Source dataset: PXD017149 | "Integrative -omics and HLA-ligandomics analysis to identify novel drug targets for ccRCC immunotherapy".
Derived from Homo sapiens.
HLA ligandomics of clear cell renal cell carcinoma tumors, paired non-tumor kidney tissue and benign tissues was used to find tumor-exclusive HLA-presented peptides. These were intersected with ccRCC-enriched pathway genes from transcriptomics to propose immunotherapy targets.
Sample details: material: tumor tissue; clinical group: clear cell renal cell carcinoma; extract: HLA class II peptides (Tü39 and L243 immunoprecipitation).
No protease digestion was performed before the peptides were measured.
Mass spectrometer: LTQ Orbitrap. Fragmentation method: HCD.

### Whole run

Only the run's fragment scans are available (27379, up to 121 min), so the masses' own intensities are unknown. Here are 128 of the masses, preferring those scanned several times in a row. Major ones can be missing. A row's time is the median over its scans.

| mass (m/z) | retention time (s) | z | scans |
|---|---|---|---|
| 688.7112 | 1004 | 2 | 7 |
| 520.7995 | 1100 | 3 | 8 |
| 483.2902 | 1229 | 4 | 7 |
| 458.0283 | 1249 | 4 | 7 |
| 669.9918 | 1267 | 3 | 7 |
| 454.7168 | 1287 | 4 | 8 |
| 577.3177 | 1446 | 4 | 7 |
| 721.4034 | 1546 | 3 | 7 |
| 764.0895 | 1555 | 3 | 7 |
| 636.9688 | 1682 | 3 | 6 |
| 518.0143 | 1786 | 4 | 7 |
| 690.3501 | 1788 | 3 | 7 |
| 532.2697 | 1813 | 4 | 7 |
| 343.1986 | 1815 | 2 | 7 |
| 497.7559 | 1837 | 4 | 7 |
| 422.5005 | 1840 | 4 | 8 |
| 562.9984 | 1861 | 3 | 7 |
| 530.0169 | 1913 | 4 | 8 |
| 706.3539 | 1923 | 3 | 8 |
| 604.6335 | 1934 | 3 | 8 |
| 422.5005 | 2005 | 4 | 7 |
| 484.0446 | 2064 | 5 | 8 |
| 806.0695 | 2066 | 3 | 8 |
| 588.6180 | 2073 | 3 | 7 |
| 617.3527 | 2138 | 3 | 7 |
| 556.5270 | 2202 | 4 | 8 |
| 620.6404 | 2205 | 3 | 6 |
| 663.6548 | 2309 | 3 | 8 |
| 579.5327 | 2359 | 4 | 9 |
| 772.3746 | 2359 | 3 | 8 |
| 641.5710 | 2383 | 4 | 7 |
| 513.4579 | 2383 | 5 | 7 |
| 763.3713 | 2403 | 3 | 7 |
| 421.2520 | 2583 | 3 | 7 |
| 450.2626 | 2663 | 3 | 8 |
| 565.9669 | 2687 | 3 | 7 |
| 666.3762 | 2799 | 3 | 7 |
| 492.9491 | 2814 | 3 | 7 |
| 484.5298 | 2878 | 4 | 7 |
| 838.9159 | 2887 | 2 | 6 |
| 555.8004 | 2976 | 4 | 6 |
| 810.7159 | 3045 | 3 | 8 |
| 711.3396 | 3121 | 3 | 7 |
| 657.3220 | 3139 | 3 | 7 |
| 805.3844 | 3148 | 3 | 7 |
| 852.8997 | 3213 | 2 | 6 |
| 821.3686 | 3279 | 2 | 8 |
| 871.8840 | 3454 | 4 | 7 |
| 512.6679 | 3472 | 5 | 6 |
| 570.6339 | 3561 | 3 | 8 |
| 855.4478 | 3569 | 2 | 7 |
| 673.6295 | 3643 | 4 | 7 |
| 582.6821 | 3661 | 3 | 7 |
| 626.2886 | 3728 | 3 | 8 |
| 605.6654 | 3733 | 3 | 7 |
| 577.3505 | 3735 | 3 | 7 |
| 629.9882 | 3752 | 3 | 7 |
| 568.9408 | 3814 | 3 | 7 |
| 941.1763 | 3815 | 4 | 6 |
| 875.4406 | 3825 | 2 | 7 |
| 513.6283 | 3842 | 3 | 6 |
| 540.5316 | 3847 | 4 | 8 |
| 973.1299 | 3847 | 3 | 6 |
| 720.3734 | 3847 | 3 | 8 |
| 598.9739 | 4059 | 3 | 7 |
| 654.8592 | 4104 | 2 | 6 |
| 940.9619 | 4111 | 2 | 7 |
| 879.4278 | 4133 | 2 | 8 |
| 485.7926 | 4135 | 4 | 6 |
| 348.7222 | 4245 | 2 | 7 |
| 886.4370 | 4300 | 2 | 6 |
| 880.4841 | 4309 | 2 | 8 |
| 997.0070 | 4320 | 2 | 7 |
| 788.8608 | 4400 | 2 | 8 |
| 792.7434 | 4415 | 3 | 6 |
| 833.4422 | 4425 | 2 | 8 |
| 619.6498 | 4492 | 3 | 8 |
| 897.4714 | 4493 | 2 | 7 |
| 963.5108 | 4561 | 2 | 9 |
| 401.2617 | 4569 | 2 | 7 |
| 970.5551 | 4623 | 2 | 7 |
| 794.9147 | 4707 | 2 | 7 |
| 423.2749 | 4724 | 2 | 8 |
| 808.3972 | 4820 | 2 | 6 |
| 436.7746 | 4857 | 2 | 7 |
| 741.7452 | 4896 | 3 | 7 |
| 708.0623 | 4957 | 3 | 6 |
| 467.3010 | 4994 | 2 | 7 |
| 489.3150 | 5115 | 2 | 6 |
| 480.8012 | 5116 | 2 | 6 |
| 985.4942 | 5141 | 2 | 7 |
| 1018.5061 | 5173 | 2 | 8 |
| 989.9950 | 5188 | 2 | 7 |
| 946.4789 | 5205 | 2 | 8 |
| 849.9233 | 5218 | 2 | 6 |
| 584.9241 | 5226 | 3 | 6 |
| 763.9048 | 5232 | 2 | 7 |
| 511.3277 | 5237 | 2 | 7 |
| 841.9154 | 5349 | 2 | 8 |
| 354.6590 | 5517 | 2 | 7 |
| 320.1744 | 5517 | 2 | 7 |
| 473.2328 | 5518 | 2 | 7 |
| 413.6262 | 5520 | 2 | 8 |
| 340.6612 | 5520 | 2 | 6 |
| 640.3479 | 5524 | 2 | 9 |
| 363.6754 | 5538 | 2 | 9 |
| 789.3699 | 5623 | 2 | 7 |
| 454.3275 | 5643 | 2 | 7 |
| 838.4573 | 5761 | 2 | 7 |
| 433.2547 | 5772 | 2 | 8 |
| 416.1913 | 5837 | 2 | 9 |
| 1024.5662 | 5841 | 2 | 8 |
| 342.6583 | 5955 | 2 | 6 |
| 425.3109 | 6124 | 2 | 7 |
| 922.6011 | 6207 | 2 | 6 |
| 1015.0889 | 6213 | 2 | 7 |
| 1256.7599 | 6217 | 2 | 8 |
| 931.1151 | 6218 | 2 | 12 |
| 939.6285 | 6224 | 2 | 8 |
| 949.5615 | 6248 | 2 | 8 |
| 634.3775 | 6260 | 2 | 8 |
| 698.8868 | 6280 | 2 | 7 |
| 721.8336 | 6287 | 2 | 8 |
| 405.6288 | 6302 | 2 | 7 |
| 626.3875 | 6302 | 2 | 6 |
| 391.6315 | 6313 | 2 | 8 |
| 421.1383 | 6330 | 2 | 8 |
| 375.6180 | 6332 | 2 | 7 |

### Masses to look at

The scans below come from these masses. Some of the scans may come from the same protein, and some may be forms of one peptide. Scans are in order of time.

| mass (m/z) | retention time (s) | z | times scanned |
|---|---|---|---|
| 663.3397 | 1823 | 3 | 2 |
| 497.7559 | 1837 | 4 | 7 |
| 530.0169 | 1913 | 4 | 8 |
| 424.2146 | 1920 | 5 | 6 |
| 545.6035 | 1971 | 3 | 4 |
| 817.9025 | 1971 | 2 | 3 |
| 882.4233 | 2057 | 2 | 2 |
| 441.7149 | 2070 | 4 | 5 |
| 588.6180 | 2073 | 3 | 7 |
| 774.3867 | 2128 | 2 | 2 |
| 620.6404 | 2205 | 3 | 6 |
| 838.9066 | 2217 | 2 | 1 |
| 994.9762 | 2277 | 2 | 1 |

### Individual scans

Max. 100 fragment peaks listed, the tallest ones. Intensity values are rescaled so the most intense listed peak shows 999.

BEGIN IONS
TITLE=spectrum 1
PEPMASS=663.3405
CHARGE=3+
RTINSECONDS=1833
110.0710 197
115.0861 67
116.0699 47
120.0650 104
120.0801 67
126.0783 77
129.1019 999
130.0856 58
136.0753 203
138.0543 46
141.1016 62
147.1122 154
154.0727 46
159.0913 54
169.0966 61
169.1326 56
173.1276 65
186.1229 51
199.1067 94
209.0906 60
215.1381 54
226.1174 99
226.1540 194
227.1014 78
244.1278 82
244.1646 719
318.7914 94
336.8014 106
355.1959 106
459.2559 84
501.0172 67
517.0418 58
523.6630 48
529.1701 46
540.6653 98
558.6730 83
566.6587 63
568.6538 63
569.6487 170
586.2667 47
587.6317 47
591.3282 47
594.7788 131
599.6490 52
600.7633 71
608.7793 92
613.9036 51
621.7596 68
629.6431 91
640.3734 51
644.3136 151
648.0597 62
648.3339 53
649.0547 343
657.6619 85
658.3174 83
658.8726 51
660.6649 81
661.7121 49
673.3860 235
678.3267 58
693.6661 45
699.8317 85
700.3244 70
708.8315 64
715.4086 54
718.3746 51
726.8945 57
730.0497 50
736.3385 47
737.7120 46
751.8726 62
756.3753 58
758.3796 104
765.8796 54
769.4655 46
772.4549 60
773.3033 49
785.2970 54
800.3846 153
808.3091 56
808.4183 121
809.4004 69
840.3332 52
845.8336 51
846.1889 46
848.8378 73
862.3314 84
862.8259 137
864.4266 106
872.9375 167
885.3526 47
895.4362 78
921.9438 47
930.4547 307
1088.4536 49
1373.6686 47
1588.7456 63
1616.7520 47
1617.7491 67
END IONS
Proposed peptide: KDEYACRVNHVTLSQPK
Reliability: very strong
Explained peaks:
129.1019  y1-H2O
244.1646  y2
930.4547  y16++
673.3860  y6
136.0753  imm Y
110.0710  imm H
226.1540  y2-H2O
147.1122  y1
800.3846  b14-NH3++
808.4183  y14++
355.1959  y3-NH3
226.1174  b2-H2O
608.7793  b10++
657.6619  p-NH3+++
699.8317  b12-H2O++
459.2559  y4
658.3174  b11++
244.1278  b2
227.1014  b2-NH3
700.3244  b12-NH3++
708.8315  b12++
772.4549  y7
756.3753  b13-H2O++
130.0856  y1-NH3
726.8945  y13++
718.3746  y13-NH3++
921.9438  y16-NH3++

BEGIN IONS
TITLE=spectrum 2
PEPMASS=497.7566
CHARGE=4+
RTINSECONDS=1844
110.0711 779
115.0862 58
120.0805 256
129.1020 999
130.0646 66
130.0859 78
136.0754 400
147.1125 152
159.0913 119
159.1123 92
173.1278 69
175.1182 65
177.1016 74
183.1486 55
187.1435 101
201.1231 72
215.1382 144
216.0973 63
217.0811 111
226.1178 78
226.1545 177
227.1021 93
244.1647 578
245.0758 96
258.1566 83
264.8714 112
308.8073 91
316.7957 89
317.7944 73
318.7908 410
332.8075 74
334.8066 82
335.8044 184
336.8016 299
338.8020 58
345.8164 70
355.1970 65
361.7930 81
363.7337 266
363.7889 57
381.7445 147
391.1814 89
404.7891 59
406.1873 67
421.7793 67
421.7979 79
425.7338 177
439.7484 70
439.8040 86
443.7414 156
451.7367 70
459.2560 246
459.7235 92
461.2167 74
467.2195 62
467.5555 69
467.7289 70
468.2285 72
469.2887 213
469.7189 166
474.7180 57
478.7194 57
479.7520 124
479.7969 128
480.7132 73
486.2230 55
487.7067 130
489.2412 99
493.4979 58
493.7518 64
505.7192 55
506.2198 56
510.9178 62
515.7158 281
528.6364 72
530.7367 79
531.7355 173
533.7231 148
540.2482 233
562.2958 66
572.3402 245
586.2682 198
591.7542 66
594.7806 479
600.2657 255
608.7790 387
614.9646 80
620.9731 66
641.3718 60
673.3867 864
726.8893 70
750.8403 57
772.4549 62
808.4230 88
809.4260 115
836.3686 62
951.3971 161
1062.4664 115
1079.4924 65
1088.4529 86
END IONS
Same neutral mass as scan 1, in a different charge state and at about the same time. Shared peaks include that scan's b10++, y1, y2, y4, y6, y7, y13++ and y14++.
Proposed peptide: KDEYACRVNHVTLSQPK
Reliability: very strong
Explained peaks:
129.1020  y1-H2O
673.3867  y6
110.0711  imm H
244.1647  y2
136.0754  imm Y
608.7790  b10++
600.2657  b10-NH3++
459.2560  y4
572.3402  y5
540.2482  b9++
226.1545  y2-H2O
531.7355  b9-NH3++
147.1125  y1
1062.4664  b9-NH3
227.1021  b2-NH3
808.4230  y14++
226.1178  b2-H2O
130.0859  y1-NH3
726.8893  y13++
406.1873  b10+++
355.1970  y3-NH3
1079.4924  b9
493.7518  p-NH3++++ isotope
772.4549  y7
493.4979  p-NH3++++
474.7180  b8-NH3++

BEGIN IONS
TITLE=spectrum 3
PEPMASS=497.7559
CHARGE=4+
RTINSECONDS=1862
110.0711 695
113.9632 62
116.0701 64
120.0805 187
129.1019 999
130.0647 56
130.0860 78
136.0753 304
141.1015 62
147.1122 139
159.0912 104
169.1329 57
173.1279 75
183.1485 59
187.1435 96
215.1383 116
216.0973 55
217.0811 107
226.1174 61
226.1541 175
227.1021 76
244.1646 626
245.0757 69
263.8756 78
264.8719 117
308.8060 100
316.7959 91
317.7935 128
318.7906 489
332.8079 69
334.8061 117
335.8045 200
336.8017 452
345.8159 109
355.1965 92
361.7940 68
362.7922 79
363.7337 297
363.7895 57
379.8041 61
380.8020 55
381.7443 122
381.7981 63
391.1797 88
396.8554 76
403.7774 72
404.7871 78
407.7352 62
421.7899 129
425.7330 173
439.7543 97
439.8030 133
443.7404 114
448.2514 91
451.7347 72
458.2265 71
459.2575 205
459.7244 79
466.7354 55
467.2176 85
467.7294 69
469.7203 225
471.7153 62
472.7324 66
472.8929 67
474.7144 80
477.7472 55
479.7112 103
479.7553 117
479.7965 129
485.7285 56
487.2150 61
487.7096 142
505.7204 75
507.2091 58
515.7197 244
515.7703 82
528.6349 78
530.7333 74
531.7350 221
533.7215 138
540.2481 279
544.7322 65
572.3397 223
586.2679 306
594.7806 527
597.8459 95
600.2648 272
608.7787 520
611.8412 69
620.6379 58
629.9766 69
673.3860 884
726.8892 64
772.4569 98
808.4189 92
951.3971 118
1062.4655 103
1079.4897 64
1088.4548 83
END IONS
The same precursor as scan 2 and at about the same time. The peaks in common include scan 2's y1, y2, y4, y5, y6, y7, y13++ and y14++.
Proposed peptide: KDEYACRVNHVTLSQPK
Reliability: very strong
Explained peaks:
129.1019  y1-H2O
673.3860  y6
110.0711  imm H
244.1646  y2
608.7787  b10++
136.0753  imm Y
540.2481  b9++
600.2648  b10-NH3++
572.3397  y5
531.7350  b9-NH3++
459.2575  y4
226.1541  y2-H2O
147.1122  y1
1062.4655  b9-NH3
772.4569  y7
808.4189  y14++
355.1965  y3-NH3
474.7144  b8-NH3++
130.0860  y1-NH3
227.1021  b2-NH3
472.8929  b12+++
726.8892  y13++
1079.4897  b9
226.1174  b2-H2O
620.6379  y16+++

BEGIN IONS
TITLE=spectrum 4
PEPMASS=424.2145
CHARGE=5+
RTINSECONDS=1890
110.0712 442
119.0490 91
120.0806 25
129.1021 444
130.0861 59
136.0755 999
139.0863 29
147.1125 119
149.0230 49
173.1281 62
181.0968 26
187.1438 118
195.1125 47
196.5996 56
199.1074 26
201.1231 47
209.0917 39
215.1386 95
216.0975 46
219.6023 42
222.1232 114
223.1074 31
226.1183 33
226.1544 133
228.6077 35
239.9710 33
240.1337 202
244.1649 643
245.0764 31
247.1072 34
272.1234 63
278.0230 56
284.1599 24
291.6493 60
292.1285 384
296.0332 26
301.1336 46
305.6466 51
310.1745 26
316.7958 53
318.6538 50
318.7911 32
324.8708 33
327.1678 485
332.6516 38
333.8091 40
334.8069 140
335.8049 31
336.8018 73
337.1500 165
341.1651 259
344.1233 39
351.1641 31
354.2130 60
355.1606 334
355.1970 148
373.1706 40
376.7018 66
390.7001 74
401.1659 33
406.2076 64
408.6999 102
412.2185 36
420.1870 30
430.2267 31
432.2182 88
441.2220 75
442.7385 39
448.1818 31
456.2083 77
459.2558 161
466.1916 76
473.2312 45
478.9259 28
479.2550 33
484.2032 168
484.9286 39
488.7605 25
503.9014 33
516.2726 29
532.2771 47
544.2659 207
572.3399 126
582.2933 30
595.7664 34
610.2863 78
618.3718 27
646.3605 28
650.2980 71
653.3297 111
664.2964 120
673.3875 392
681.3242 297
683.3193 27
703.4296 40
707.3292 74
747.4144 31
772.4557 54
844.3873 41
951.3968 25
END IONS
Against scan 1, this peptide measures about 129.04 Da heavier. The peaks in common include scan 1's y1, y2, y4, y6 and y7. Moved by the same mass: scan 1's b2 to 373.1706 (b3 here).
Proposed peptide: EKDEYACRVNHVTLSQPK
Reliability: strong
Explained peaks:
136.0755  imm Y
244.1649  y2
129.1021  y1-H2O
110.0712  imm H
673.3875  y6
355.1606  b3-H2O
240.1337  b2-H2O
484.2032  b4-H2O
459.2558  y4
355.1970  y3-NH3
226.1544  y2-H2O
572.3399  y5
664.2964  b11-H2O++
147.1125  y1
187.1438  TL-CO internal
215.1386  TL internal
173.1281  VT-CO internal
354.2130  y3-H2O
130.0861  y1-NH3
772.4557  y7
201.1231  VT internal
216.0975  SQ internal
473.2312  CRVN internal
373.1706  b3
484.9286  y13+++
595.7664  b10-H2O++
226.1183  QP internal
430.2267  TLSQ internal
245.0764  DE internal
582.2933  y15+++

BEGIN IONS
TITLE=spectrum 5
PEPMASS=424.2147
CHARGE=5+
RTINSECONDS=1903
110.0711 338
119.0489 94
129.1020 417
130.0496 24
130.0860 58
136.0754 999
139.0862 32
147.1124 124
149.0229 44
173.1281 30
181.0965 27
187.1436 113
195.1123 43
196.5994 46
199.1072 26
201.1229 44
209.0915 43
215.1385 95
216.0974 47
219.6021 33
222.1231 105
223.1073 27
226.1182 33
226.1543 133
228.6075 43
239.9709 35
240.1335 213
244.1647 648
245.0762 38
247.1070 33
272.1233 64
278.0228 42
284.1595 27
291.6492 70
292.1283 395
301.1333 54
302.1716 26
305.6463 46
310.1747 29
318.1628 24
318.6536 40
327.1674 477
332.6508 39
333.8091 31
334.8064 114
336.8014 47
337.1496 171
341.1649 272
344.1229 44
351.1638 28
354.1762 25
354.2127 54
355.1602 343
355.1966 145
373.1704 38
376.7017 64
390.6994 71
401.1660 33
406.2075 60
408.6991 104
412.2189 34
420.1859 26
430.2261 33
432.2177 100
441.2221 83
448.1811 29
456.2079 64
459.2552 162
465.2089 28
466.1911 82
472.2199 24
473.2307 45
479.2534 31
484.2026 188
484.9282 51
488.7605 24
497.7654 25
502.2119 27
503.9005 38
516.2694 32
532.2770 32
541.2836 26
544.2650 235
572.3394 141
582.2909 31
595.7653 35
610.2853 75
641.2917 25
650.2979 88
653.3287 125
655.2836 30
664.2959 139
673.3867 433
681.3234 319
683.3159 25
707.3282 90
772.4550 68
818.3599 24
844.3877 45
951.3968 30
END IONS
The same precursor as scan 4 and at about the same time. The peaks in common include that scan's y1, y2, y4, y5, y6, y7, y13+++ and y15+++.
Proposed peptide: EKDEYACRVNHVTLSQPK
Reliability: very strong
Explained peaks:
136.0754  imm Y
244.1647  y2
673.3867  y6
129.1020  y1-H2O
355.1602  b3-H2O
110.0711  imm H
240.1335  b2-H2O
484.2026  b4-H2O
459.2552  y4
355.1966  y3-NH3
572.3394  y5
664.2959  b11-H2O++
226.1543  y2-H2O
147.1124  y1
187.1436  TL-CO internal
215.1385  TL internal
772.4550  y7
130.0860  y1-NH3
354.2127  y3-H2O
484.9282  y13+++
216.0974  SQ internal
473.2307  CRVN internal
201.1229  VT internal
373.1704  b3
245.0762  DE internal
595.7653  b10-H2O++
226.1182  QP internal
430.2261  TLSQ internal
582.2909  y15+++
173.1281  VT-CO internal
284.1595  TLS-H2O internal
502.2119  b4
302.1716  TLS internal

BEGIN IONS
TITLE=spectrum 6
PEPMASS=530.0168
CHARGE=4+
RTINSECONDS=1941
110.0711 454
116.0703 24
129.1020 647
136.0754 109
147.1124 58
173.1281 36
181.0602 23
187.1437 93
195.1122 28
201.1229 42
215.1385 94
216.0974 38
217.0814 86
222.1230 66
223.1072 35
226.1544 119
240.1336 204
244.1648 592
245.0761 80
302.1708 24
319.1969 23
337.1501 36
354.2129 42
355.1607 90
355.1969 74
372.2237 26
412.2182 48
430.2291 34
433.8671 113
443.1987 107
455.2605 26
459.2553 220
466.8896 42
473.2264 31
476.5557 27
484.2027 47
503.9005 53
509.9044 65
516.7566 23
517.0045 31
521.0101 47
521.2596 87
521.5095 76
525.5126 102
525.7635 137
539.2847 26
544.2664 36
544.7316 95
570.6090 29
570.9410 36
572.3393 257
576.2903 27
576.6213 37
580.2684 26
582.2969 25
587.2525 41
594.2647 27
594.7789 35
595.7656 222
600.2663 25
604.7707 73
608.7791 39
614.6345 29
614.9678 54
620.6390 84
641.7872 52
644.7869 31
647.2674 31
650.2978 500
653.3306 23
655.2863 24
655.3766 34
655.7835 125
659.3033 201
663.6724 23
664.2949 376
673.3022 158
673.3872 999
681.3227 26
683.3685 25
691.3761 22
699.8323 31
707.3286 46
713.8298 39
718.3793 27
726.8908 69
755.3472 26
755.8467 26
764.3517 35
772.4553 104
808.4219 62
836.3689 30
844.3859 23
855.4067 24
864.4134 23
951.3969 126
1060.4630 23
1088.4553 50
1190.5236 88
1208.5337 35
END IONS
The same neutral mass as scan 5, in a different charge state. Shared peaks include that scan's y1, y2, y4, y5, y6, y7 and y15+++.
Proposed peptide: EKDEYACRVNHVTLSQPK
Reliability: very strong
Explained peaks:
673.3872  y6
129.1020  y1-H2O
244.1648  y2
110.0711  imm H
664.2949  b11-H2O++
572.3393  y5
595.7656  b10-H2O++
459.2553  y4
240.1336  b2-H2O
673.3022  b11++
525.7635  p-NH3++++
226.1544  y2-H2O
136.0754  imm Y
772.4553  y7
525.5126  p-H2O++++
215.1385  TL internal
187.1437  TL-CO internal
355.1607  b3-H2O
1190.5236  b10-H2O
217.0814  DE-CO internal
620.6390  y16+++
245.0761  DE internal
355.1969  y3-NH3
604.7707  b10++
726.8908  y13++
808.4219  y14++
147.1124  y1
484.2027  b4-H2O
201.1229  VT internal
354.2129  y3-H2O
713.8298  b12-H2O++
216.0974  SQ internal
173.1281  VT-CO internal
1208.5337  b10
764.3517  b13-H2O++
655.3766  y6-H2O
430.2291  TLSQ internal
473.2264  CRVN internal
647.2674  b5-H2O
718.3793  y13-NH3++
372.2237  y3
539.2847  y14+++
455.2605  y8++
582.2969  y15+++
302.1708  TLS internal
864.4134  b15-H2O++
691.3761  y12++

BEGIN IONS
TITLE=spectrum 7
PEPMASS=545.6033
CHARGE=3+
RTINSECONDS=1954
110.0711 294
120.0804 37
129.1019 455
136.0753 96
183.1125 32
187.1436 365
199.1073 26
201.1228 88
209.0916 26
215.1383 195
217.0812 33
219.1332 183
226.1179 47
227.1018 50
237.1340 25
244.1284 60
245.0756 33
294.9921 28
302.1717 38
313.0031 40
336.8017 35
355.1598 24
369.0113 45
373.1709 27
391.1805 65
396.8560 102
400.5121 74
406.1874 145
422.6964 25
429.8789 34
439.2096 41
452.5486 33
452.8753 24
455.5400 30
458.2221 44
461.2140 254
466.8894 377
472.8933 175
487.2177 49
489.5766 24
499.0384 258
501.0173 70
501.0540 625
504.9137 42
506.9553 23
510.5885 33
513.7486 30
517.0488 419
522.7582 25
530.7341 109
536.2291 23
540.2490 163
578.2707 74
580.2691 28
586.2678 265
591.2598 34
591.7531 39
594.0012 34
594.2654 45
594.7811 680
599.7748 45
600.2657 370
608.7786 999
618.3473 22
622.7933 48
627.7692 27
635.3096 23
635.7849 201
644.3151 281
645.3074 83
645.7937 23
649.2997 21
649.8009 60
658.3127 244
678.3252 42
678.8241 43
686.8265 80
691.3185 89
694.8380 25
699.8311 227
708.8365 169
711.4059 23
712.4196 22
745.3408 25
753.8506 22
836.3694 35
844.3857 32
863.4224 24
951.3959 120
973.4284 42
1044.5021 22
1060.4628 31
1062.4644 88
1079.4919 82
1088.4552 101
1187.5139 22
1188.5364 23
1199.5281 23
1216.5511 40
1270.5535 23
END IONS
Against scan 3, the neutral mass is about 353.21 Da lighter. The peaks in common include that scan's b9, b9++ and b10++. Moved by the same mass: scan 3's y5 to 219.1332 (y2 here).
Proposed peptide: KDEYACRVNHVTLS
Reliability: very strong
Explained peaks:
608.7786  b10++
600.2657  b10-NH3++
110.0711  imm H
658.3127  b11++
699.8311  b12-H2O++
219.1332  y2
708.8365  b12++
540.2490  b9++
136.0753  imm Y
1062.4644  b9-NH3
201.1228  y2-H2O
1079.4919  b9
649.8009  b11-NH3++
244.1284  b2
227.1018  b2-NH3
226.1179  b2-H2O
599.7748  b10-H2O++
1216.5511  b10
302.1717  y3-H2O
373.1709  b3
745.3408  y13-NH3++
355.1598  b3-H2O
536.2291  b4
1199.5281  b10-NH3
753.8506  y13++

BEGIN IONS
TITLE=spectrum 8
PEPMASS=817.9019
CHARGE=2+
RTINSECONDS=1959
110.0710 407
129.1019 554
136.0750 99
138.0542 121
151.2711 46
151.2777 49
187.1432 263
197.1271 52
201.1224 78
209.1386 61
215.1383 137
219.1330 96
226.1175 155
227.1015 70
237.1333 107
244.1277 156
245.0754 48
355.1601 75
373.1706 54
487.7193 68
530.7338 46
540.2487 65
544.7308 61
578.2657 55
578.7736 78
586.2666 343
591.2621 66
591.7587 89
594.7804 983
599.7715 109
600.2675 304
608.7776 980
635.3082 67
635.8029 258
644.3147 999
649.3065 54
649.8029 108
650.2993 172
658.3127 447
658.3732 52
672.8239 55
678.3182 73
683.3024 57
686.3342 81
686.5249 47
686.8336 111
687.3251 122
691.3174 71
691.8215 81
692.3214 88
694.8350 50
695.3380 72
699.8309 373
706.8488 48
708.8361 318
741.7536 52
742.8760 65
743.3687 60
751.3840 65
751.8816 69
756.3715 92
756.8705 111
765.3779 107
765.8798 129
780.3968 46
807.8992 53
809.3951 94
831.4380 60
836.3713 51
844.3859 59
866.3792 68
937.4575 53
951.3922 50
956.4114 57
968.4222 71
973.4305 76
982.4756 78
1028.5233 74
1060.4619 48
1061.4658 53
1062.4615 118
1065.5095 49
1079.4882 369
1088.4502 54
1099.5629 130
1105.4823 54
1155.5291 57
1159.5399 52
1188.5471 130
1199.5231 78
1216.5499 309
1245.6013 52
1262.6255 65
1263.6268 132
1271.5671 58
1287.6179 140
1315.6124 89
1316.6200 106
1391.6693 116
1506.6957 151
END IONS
Same neutral mass as scan 7, in a different charge state and at about the same time. The peaks in common include that scan's b3, b9, b9++, b10, b10++, b11++, b12++ and y2.
Proposed peptide: KDEYACRVNHVTLS
Reliability: very strong
Explained peaks:
608.7776  b10++
658.3127  b11++
110.0710  imm H
699.8309  b12-H2O++
1079.4882  b9
708.8361  b12++
1216.5499  b10
600.2675  b10-NH3++
187.1432  TL-CO internal
244.1277  b2
226.1175  b2-H2O
1506.6957  y13
1287.6179  a11
215.1383  TL internal
1099.5629  y10
1188.5471  a10
765.8798  b13++ isotope
1062.4615  b9-NH3
1391.6693  y12
756.8705  b13-NH3++
599.7715  b10-H2O++
649.8029  b11-NH3++
237.1333  HV internal
765.3779  b13++
1316.6200  b11 isotope
136.0750  imm Y
219.1330  y2
756.3715  b13-H2O++
1315.6124  b11
1199.5231  b10-NH3
201.1224  y2-H2O
355.1601  b3-H2O
1028.5233  y9
227.1015  b2-NH3
866.3792  b7
540.2487  b9++
1262.6255  y11
209.1386  HV-CO internal
373.1706  b3
649.3065  b11-H2O++
1245.6013  y11-NH3
197.1271  TL-H2O internal
245.0754  DE internal

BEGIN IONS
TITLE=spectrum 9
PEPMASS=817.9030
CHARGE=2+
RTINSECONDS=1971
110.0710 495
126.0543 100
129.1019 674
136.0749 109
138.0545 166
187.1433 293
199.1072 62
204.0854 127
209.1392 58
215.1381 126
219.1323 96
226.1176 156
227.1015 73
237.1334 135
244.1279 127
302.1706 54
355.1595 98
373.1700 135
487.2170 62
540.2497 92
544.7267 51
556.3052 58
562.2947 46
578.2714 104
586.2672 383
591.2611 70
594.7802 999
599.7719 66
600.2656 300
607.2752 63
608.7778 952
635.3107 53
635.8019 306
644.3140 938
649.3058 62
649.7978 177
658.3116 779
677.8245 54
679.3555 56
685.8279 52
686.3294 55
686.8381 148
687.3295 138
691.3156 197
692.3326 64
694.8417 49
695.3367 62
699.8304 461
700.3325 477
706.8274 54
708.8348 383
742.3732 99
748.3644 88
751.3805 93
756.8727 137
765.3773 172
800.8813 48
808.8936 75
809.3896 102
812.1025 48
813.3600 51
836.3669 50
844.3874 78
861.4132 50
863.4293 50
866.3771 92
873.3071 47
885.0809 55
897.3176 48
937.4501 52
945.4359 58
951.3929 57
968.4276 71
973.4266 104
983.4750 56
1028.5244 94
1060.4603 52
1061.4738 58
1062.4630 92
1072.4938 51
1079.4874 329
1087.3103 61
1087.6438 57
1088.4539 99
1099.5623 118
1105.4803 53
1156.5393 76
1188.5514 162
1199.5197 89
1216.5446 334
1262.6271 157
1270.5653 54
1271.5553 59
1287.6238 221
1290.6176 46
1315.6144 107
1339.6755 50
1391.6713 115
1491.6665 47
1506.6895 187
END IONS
Same precursor as scan 8 and at about the same time. The peaks in common include that scan's b12++, b13++, y2, y9, y10, y11, y12 and y13.
Proposed peptide: KDEYACRVNHVTLS
Reliability: very strong
Explained peaks:
608.7778  b10++
658.3116  b11++
110.0710  imm H
700.3325  b12-H2O++ isotope
699.8304  b12-H2O++
708.8348  b12++
1216.5446  b10
1079.4874  b9
600.2656  b10-NH3++
187.1433  TL-CO internal
1287.6238  a11
1506.6895  y13
649.7978  b11-NH3++
765.3773  b13++
1188.5514  a10
1262.6271  y11
226.1176  b2-H2O
687.3295  y12-H2O++
237.1334  HV internal
373.1700  b3
244.1279  b2
215.1381  TL internal
1099.5623  y10
1391.6713  y12
136.0749  imm Y
1315.6144  b11
809.3896  p-NH3++
355.1595  b3-H2O
219.1323  y2
1028.5244  y9
540.2497  b9++
866.3771  b7
1062.4630  b9-NH3
1199.5197  b10-NH3
808.8936  p-H2O++
227.1015  b2-NH3
599.7719  b10-H2O++
607.2752  b5
649.3058  b11-H2O++
1061.4738  b9-H2O
209.1392  HV-CO internal
556.3052  y5
302.1706  y3-H2O

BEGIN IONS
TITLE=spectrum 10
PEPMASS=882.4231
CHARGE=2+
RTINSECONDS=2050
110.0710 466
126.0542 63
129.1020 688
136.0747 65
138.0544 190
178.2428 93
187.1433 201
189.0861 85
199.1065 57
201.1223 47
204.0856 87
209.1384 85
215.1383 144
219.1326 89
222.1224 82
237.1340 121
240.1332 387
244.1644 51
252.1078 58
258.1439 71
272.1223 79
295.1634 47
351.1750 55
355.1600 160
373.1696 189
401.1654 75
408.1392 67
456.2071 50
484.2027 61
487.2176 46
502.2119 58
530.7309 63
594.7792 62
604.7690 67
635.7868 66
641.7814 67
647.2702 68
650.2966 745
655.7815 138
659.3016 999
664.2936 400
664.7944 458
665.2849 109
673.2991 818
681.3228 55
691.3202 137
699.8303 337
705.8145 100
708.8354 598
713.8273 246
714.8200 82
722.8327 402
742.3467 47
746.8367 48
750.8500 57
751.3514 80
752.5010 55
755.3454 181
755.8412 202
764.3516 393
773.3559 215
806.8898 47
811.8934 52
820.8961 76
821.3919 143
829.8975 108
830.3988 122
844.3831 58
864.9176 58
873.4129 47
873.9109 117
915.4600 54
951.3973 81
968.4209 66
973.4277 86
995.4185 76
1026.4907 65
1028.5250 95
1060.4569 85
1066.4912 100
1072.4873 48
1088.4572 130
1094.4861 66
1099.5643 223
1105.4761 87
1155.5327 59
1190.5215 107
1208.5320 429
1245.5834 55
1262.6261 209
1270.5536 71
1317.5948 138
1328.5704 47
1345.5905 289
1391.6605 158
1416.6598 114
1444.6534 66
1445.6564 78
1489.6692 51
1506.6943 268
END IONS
Compared with scan 9, this peptide measures about 129.04 Da heavier. Shared peaks include that scan's y2, y9, y10, y11, y12 and y13. Moved by the same mass, divided by the ion's charge: scan 9's b2 to 373.1696 (b3 here), b3 to 502.2119 (b4 here), b7 to 995.4185 (b8 here), b9 to 1208.5320 (b10 here), b9++ to 604.7690 (b10++ here).
Proposed peptide: EKDEYACRVNHVTLS
Reliability: very strong
Explained peaks:
673.2991  b11++
110.0710  imm H
664.7944  b11-H2O++ isotope
1208.5320  b10
722.8327  b12++
664.2936  b11-H2O++
764.3516  b13-H2O++
240.1332  b2-H2O
1345.5905  b11
1506.6943  y13
713.8273  b12-H2O++
1099.5643  y10
773.3559  b13++
1262.6261  y11
187.1433  TL-CO internal
373.1696  b3
355.1600  b3-H2O
1391.6605  y12
215.1383  TL internal
821.3919  b14-NH3++
1317.5948  a11
830.3988  b14++ isotope
237.1340  HV internal
873.9109  p-NH3++
1416.6598  a12
829.8975  b14++
1190.5215  b10-H2O
1066.4912  a9
1028.5250  y9
219.1326  y2
209.1384  HV-CO internal
1445.6564  b12 isotope
995.4185  b8
820.8961  b14-H2O++
258.1439  b2
647.2702  b5-H2O
408.1392  DEY internal
604.7690  b10++
1094.4861  b9
1444.6534  b12
136.0747  imm Y
484.2027  b4-H2O
502.2119  b4
252.1078  NH internal
351.1750  VNH internal
1489.6692  y13-NH3
1328.5704  b11-NH3
873.4129  p-H2O++
201.1223  y2-H2O

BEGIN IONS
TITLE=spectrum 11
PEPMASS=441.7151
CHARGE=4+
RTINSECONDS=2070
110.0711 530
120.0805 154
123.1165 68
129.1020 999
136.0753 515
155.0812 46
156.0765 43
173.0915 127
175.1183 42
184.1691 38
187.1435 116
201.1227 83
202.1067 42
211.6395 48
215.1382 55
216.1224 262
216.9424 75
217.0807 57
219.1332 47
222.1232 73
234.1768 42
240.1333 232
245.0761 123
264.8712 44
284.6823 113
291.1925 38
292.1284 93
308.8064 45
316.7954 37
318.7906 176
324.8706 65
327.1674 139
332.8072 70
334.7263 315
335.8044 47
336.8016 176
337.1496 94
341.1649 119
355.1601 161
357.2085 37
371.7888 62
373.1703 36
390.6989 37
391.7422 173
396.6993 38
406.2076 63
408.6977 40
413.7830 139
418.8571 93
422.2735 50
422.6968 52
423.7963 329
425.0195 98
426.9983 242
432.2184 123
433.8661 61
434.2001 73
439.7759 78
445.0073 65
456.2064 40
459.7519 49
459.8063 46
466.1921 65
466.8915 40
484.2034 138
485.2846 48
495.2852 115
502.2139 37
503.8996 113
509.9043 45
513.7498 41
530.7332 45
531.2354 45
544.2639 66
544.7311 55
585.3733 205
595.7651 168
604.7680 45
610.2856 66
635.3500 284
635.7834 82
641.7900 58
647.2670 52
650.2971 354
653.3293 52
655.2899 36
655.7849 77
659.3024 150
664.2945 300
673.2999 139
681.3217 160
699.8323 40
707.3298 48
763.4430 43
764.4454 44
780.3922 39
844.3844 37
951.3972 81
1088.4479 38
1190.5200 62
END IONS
The same neutral mass as scan 10, in a different charge state and at about the same time. Recurring here: scan 10's b3, b4, b10++, b11++ and y2.
Proposed peptide: EKDEYACRVNHVTLS
Reliability: strong
Explained peaks:
110.0711  imm H
136.0753  imm Y
664.2945  b11-H2O++
240.1333  b2-H2O
595.7651  b10-H2O++
355.1601  b3-H2O
327.1674  y6-NH3++
673.2999  b11++
484.2034  b4-H2O
201.1227  y2-H2O
1190.5200  b10-H2O
653.3293  y6-NH3
647.2670  b5-H2O
219.1332  y2
604.7680  b10++
502.2139  b4
373.1703  b3

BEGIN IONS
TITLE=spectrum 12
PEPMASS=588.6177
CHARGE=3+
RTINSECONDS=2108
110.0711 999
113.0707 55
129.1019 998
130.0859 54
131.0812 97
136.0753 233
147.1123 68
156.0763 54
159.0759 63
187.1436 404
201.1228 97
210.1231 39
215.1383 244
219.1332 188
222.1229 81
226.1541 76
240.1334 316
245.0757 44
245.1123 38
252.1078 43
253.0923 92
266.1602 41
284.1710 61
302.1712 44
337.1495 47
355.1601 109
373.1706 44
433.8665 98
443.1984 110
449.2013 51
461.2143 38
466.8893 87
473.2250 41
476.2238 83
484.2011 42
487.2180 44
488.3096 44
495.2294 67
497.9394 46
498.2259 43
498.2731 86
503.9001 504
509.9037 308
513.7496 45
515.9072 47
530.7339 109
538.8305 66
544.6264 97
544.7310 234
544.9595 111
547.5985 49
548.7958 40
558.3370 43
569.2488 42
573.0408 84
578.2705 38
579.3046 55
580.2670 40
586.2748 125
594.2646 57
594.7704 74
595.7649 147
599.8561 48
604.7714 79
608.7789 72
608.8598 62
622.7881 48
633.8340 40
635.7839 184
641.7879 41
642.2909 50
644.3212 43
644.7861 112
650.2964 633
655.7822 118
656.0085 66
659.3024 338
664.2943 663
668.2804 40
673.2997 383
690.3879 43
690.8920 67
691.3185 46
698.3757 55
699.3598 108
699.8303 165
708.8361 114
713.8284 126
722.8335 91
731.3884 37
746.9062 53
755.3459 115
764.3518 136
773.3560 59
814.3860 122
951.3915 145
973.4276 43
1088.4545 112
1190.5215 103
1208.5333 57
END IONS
Same neutral mass as scan 11, in a different charge state. The peaks in common include that scan's b3, b10++, b11++ and y2.
Proposed peptide: EKDEYACRVNHVTLS
Reliability: strong
Explained peaks:
110.0711  imm H
664.2943  b11-H2O++
673.2997  b11++
240.1334  b2-H2O
136.0753  imm Y
219.1332  y2
595.7649  b10-H2O++
764.3518  b13-H2O++
713.8284  b12-H2O++
355.1601  b3-H2O
1190.5215  b10-H2O
201.1228  y2-H2O
722.8335  b12++
604.7714  b10++
773.3560  b13++
1208.5333  b10
373.1706  b3
302.1712  y3-H2O
484.2011  b4-H2O
473.2250  CRVN internal

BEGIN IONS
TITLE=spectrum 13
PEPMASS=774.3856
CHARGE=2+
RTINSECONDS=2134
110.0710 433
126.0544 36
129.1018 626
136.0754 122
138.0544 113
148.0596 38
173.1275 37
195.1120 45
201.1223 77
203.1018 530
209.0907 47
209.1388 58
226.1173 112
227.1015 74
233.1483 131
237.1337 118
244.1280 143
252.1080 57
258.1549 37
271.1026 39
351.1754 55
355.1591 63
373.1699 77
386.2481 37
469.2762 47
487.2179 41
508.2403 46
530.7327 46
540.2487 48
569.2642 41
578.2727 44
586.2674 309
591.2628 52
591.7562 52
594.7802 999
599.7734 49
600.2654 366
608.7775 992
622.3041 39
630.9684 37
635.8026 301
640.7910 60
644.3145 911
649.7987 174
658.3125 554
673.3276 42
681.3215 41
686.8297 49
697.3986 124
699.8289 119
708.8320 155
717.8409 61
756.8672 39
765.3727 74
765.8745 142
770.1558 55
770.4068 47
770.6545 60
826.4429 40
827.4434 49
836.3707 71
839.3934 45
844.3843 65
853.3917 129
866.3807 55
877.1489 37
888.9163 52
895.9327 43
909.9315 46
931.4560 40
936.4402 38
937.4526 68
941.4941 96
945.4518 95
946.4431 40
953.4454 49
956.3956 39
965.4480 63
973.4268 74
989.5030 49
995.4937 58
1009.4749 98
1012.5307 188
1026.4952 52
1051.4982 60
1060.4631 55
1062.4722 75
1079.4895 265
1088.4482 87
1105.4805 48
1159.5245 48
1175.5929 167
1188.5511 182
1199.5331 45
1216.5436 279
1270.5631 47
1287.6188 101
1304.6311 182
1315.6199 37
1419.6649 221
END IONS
Compared with scan 7, this peptide measures about 87.03 Da lighter. The peaks in common include scan 7's b2, b3, b9, b9++, b10, b10++, b11++ and b12++.
Proposed peptide: KDEYACRVNHVTL
Reliability: very strong
Explained peaks:
608.7775  b10++
644.3145  y11-NH3++
658.3125  b11++
110.0710  imm H
600.2654  b10-NH3++
1216.5436  b10
1079.4895  b9
1419.6649  y12
1012.5307  y9
1304.6311  y11
1188.5511  a10
649.7987  b11-NH3++
1175.5929  y10
708.8320  b12++
244.1280  b2
765.8745  p-NH3++
233.1483  y2
136.0754  imm Y
699.8289  b12-H2O++
237.1337  HV internal
226.1173  b2-H2O
1287.6188  y11-NH3
941.4941  y8
201.1223  VT internal
373.1699  b3
1062.4722  b9-NH3
765.3727  p-H2O++
227.1015  b2-NH3
937.4526  a8
355.1591  b3-H2O
965.4480  b8
1051.4982  a9
209.1388  HV-CO internal
252.1080  NH internal
866.3807  b7
351.1754  VNH internal
599.7734  b10-H2O++
540.2487  b9++
469.2762  y4
1315.6199  b11
173.1275  VT-CO internal

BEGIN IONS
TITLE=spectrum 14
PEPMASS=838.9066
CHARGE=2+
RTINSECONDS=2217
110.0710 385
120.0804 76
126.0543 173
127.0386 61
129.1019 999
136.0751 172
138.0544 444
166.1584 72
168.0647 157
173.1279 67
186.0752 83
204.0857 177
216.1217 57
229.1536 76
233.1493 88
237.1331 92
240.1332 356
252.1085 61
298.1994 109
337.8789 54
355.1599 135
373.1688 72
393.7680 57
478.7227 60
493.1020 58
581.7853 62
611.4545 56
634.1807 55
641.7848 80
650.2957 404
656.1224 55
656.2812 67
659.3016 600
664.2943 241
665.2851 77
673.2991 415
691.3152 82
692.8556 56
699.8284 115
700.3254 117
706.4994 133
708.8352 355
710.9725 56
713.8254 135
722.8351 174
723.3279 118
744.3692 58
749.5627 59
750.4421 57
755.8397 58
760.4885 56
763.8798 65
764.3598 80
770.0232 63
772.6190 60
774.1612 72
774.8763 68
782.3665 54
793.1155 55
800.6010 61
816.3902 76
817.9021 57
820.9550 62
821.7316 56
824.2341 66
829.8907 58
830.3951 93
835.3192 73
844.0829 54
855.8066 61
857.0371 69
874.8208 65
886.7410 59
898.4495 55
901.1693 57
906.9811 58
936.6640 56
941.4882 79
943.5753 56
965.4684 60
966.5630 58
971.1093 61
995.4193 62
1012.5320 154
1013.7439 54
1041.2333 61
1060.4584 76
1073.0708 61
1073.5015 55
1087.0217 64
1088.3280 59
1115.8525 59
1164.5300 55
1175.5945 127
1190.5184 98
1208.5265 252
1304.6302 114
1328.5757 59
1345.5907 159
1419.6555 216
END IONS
Relative to scan 12, this peptide measures about 87.03 Da lighter. Shared peaks include that scan's b3, b10, b11++ and b12++.
Proposed peptide: EKDEYACRVNHVTL
Reliability: very strong
Explained peaks:
673.2991  b11++
110.0710  imm H
240.1332  b2-H2O
1208.5265  b10
664.2943  b11-H2O++
1419.6555  y12
722.8351  b12++
136.0751  imm Y
1345.5907  b11
1012.5320  y9
713.8254  b12-H2O++
355.1599  b3-H2O
1175.5945  y10
1304.6302  y11
1190.5184  b10-H2O
830.3951  p-NH3++
233.1493  y2
764.3598  b13-H2O++
941.4882  y8
665.2851  b5
373.1688  b3
995.4193  b8
1328.5757  b11-NH3
829.8907  p-H2O++

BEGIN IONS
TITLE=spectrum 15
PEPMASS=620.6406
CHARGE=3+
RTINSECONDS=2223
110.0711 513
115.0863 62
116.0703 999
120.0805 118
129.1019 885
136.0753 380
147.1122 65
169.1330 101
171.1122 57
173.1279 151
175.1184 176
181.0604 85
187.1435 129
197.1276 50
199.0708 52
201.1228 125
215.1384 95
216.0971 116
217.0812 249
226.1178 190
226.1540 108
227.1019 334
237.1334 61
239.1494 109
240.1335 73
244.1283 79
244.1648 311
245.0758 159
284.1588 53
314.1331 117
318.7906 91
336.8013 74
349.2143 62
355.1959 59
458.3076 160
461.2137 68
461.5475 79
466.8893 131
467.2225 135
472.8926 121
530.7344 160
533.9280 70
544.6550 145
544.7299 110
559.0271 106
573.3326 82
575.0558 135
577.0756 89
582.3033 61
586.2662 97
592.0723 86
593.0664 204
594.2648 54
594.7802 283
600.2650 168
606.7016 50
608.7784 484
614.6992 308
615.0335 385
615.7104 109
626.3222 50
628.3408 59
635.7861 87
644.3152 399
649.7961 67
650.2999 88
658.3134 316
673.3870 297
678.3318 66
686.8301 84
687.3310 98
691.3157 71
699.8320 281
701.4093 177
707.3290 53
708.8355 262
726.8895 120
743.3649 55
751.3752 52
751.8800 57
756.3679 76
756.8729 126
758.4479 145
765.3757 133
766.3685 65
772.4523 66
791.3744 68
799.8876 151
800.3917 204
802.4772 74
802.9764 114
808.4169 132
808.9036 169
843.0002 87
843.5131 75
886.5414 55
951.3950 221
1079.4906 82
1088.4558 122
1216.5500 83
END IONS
Relative to scan 3, this peptide measures about 128.09 Da lighter. Recurring here: that scan's b9 and b10++. Moved by the same mass: that scan's y2 to 116.0703 (y1 here).
Proposed peptide: KDEYACRVNHVTLSQP
Reliability: very strong
Explained peaks:
116.0703  y1
110.0711  imm H
608.7784  b10++
136.0753  imm Y
227.1019  b2-NH3
658.3134  b11++
699.8320  b12-H2O++
708.8355  b12++
800.3917  b14-H2O++ isotope
226.1178  b2-H2O
600.2650  b10-NH3++
799.8876  b14-H2O++
765.3757  b13++
756.8729  b13-H2O++ isotope
314.1331  y3-NH3
650.2999  b11-NH3++ isotope
1216.5500  b10
1079.4906  b9
244.1283  b2
756.3679  b13-H2O++
649.7961  b11-NH3++
Another precursor seems to contribute: VRVWRYLKGKDLVAR, 3+, precursor 620.38. Ions: y1 175.1184, y4 458.3076, y5 573.3326, y7 758.4479, y8 886.5414

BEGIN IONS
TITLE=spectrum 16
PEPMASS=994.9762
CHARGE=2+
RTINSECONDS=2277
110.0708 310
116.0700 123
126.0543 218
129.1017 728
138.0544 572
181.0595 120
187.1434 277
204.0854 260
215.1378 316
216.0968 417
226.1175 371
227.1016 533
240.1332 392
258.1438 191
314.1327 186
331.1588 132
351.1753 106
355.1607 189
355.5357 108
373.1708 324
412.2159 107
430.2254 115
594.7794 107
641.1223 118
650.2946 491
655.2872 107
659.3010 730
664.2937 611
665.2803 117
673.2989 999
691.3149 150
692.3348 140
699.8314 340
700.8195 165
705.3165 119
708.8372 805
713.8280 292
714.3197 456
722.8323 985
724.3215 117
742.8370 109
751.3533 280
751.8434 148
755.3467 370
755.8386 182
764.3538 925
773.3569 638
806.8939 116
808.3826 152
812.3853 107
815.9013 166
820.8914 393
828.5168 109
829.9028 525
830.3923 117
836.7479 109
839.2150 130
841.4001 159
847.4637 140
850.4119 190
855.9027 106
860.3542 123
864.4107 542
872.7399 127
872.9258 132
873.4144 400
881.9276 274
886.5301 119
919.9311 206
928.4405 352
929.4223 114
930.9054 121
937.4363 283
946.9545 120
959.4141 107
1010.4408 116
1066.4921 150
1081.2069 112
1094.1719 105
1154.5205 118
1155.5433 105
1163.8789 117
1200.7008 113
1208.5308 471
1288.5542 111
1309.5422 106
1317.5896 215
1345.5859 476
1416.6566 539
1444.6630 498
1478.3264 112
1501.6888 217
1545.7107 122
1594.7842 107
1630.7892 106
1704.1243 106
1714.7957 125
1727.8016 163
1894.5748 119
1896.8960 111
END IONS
Against scan 4, the neutral mass is about 128.10 Da lighter. Recurring here: scan 4's b3. Moved by the same mass: scan 4's y2 to 116.0700 (y1 here), y4 to 331.1588 (y3 here).
Proposed peptide: EKDEYACRVNHVTLSQP
Reliability: very strong
Explained peaks:
673.2989  b11++
722.8323  b12++
764.3538  b13-H2O++
773.3569  b13++
664.2937  b11-H2O++
864.4107  b15-H2O++
1416.6566  a12
227.1016  y2-NH3
829.9028  b14++
1444.6630  b12
1345.5859  b11
1208.5308  b10
714.3197  b12-NH3++
216.0968  SQ internal
873.4144  b15++
820.8914  b14-H2O++
240.1332  b2-H2O
226.1175  y2-H2O
928.4405  b16-H2O++
373.1708  b3
215.1378  TL internal
110.0708  imm H
713.8280  b12-H2O++
937.4363  b16++
187.1434  TL-CO internal
1317.5896  a11
258.1438  b2
355.1607  b3-H2O
314.1327  y3-NH3
1727.8016  b15-H2O
331.1588  y3
1714.7957  y15-NH3
116.0700  y1
1545.7107  b13
665.2803  b5
430.2254  TLSQ internal
351.1753  VNH internal

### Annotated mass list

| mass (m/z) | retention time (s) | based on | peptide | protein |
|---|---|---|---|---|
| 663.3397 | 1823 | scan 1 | KDEYACRVNHVTLSQPK | B2M |
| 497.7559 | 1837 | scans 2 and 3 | KDEYACRVNHVTLSQPK | B2M |
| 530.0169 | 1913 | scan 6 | EKDEYACRVNHVTLSQPK | B2M |
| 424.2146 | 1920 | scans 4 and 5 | EKDEYACRVNHVTLSQPK | B2M |
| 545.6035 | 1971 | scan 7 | KDEYACRVNHVTLS | B2M |
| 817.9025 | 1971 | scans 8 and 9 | KDEYACRVNHVTLS | B2M |
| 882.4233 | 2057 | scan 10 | EKDEYACRVNHVTLS | B2M |
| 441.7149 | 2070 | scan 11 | EKDEYACRVNHVTLS | B2M |
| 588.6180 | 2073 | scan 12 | EKDEYACRVNHVTLS | B2M |
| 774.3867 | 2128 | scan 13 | KDEYACRVNHVTL | B2M |
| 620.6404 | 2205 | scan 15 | KDEYACRVNHVTLSQP | B2M |
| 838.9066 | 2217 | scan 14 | EKDEYACRVNHVTL | B2M |
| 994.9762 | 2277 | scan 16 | EKDEYACRVNHVTLSQP | B2M |

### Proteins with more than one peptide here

- Scans 1, 2, 3, 4, 5, 6, 7, 8, 9, 10, 11, 12, 13, 14, 15 and 16: 8 peptides of Beta-2-microglobulin (B2M, P61769). These scans cover residues 94-111 of its 119 residues.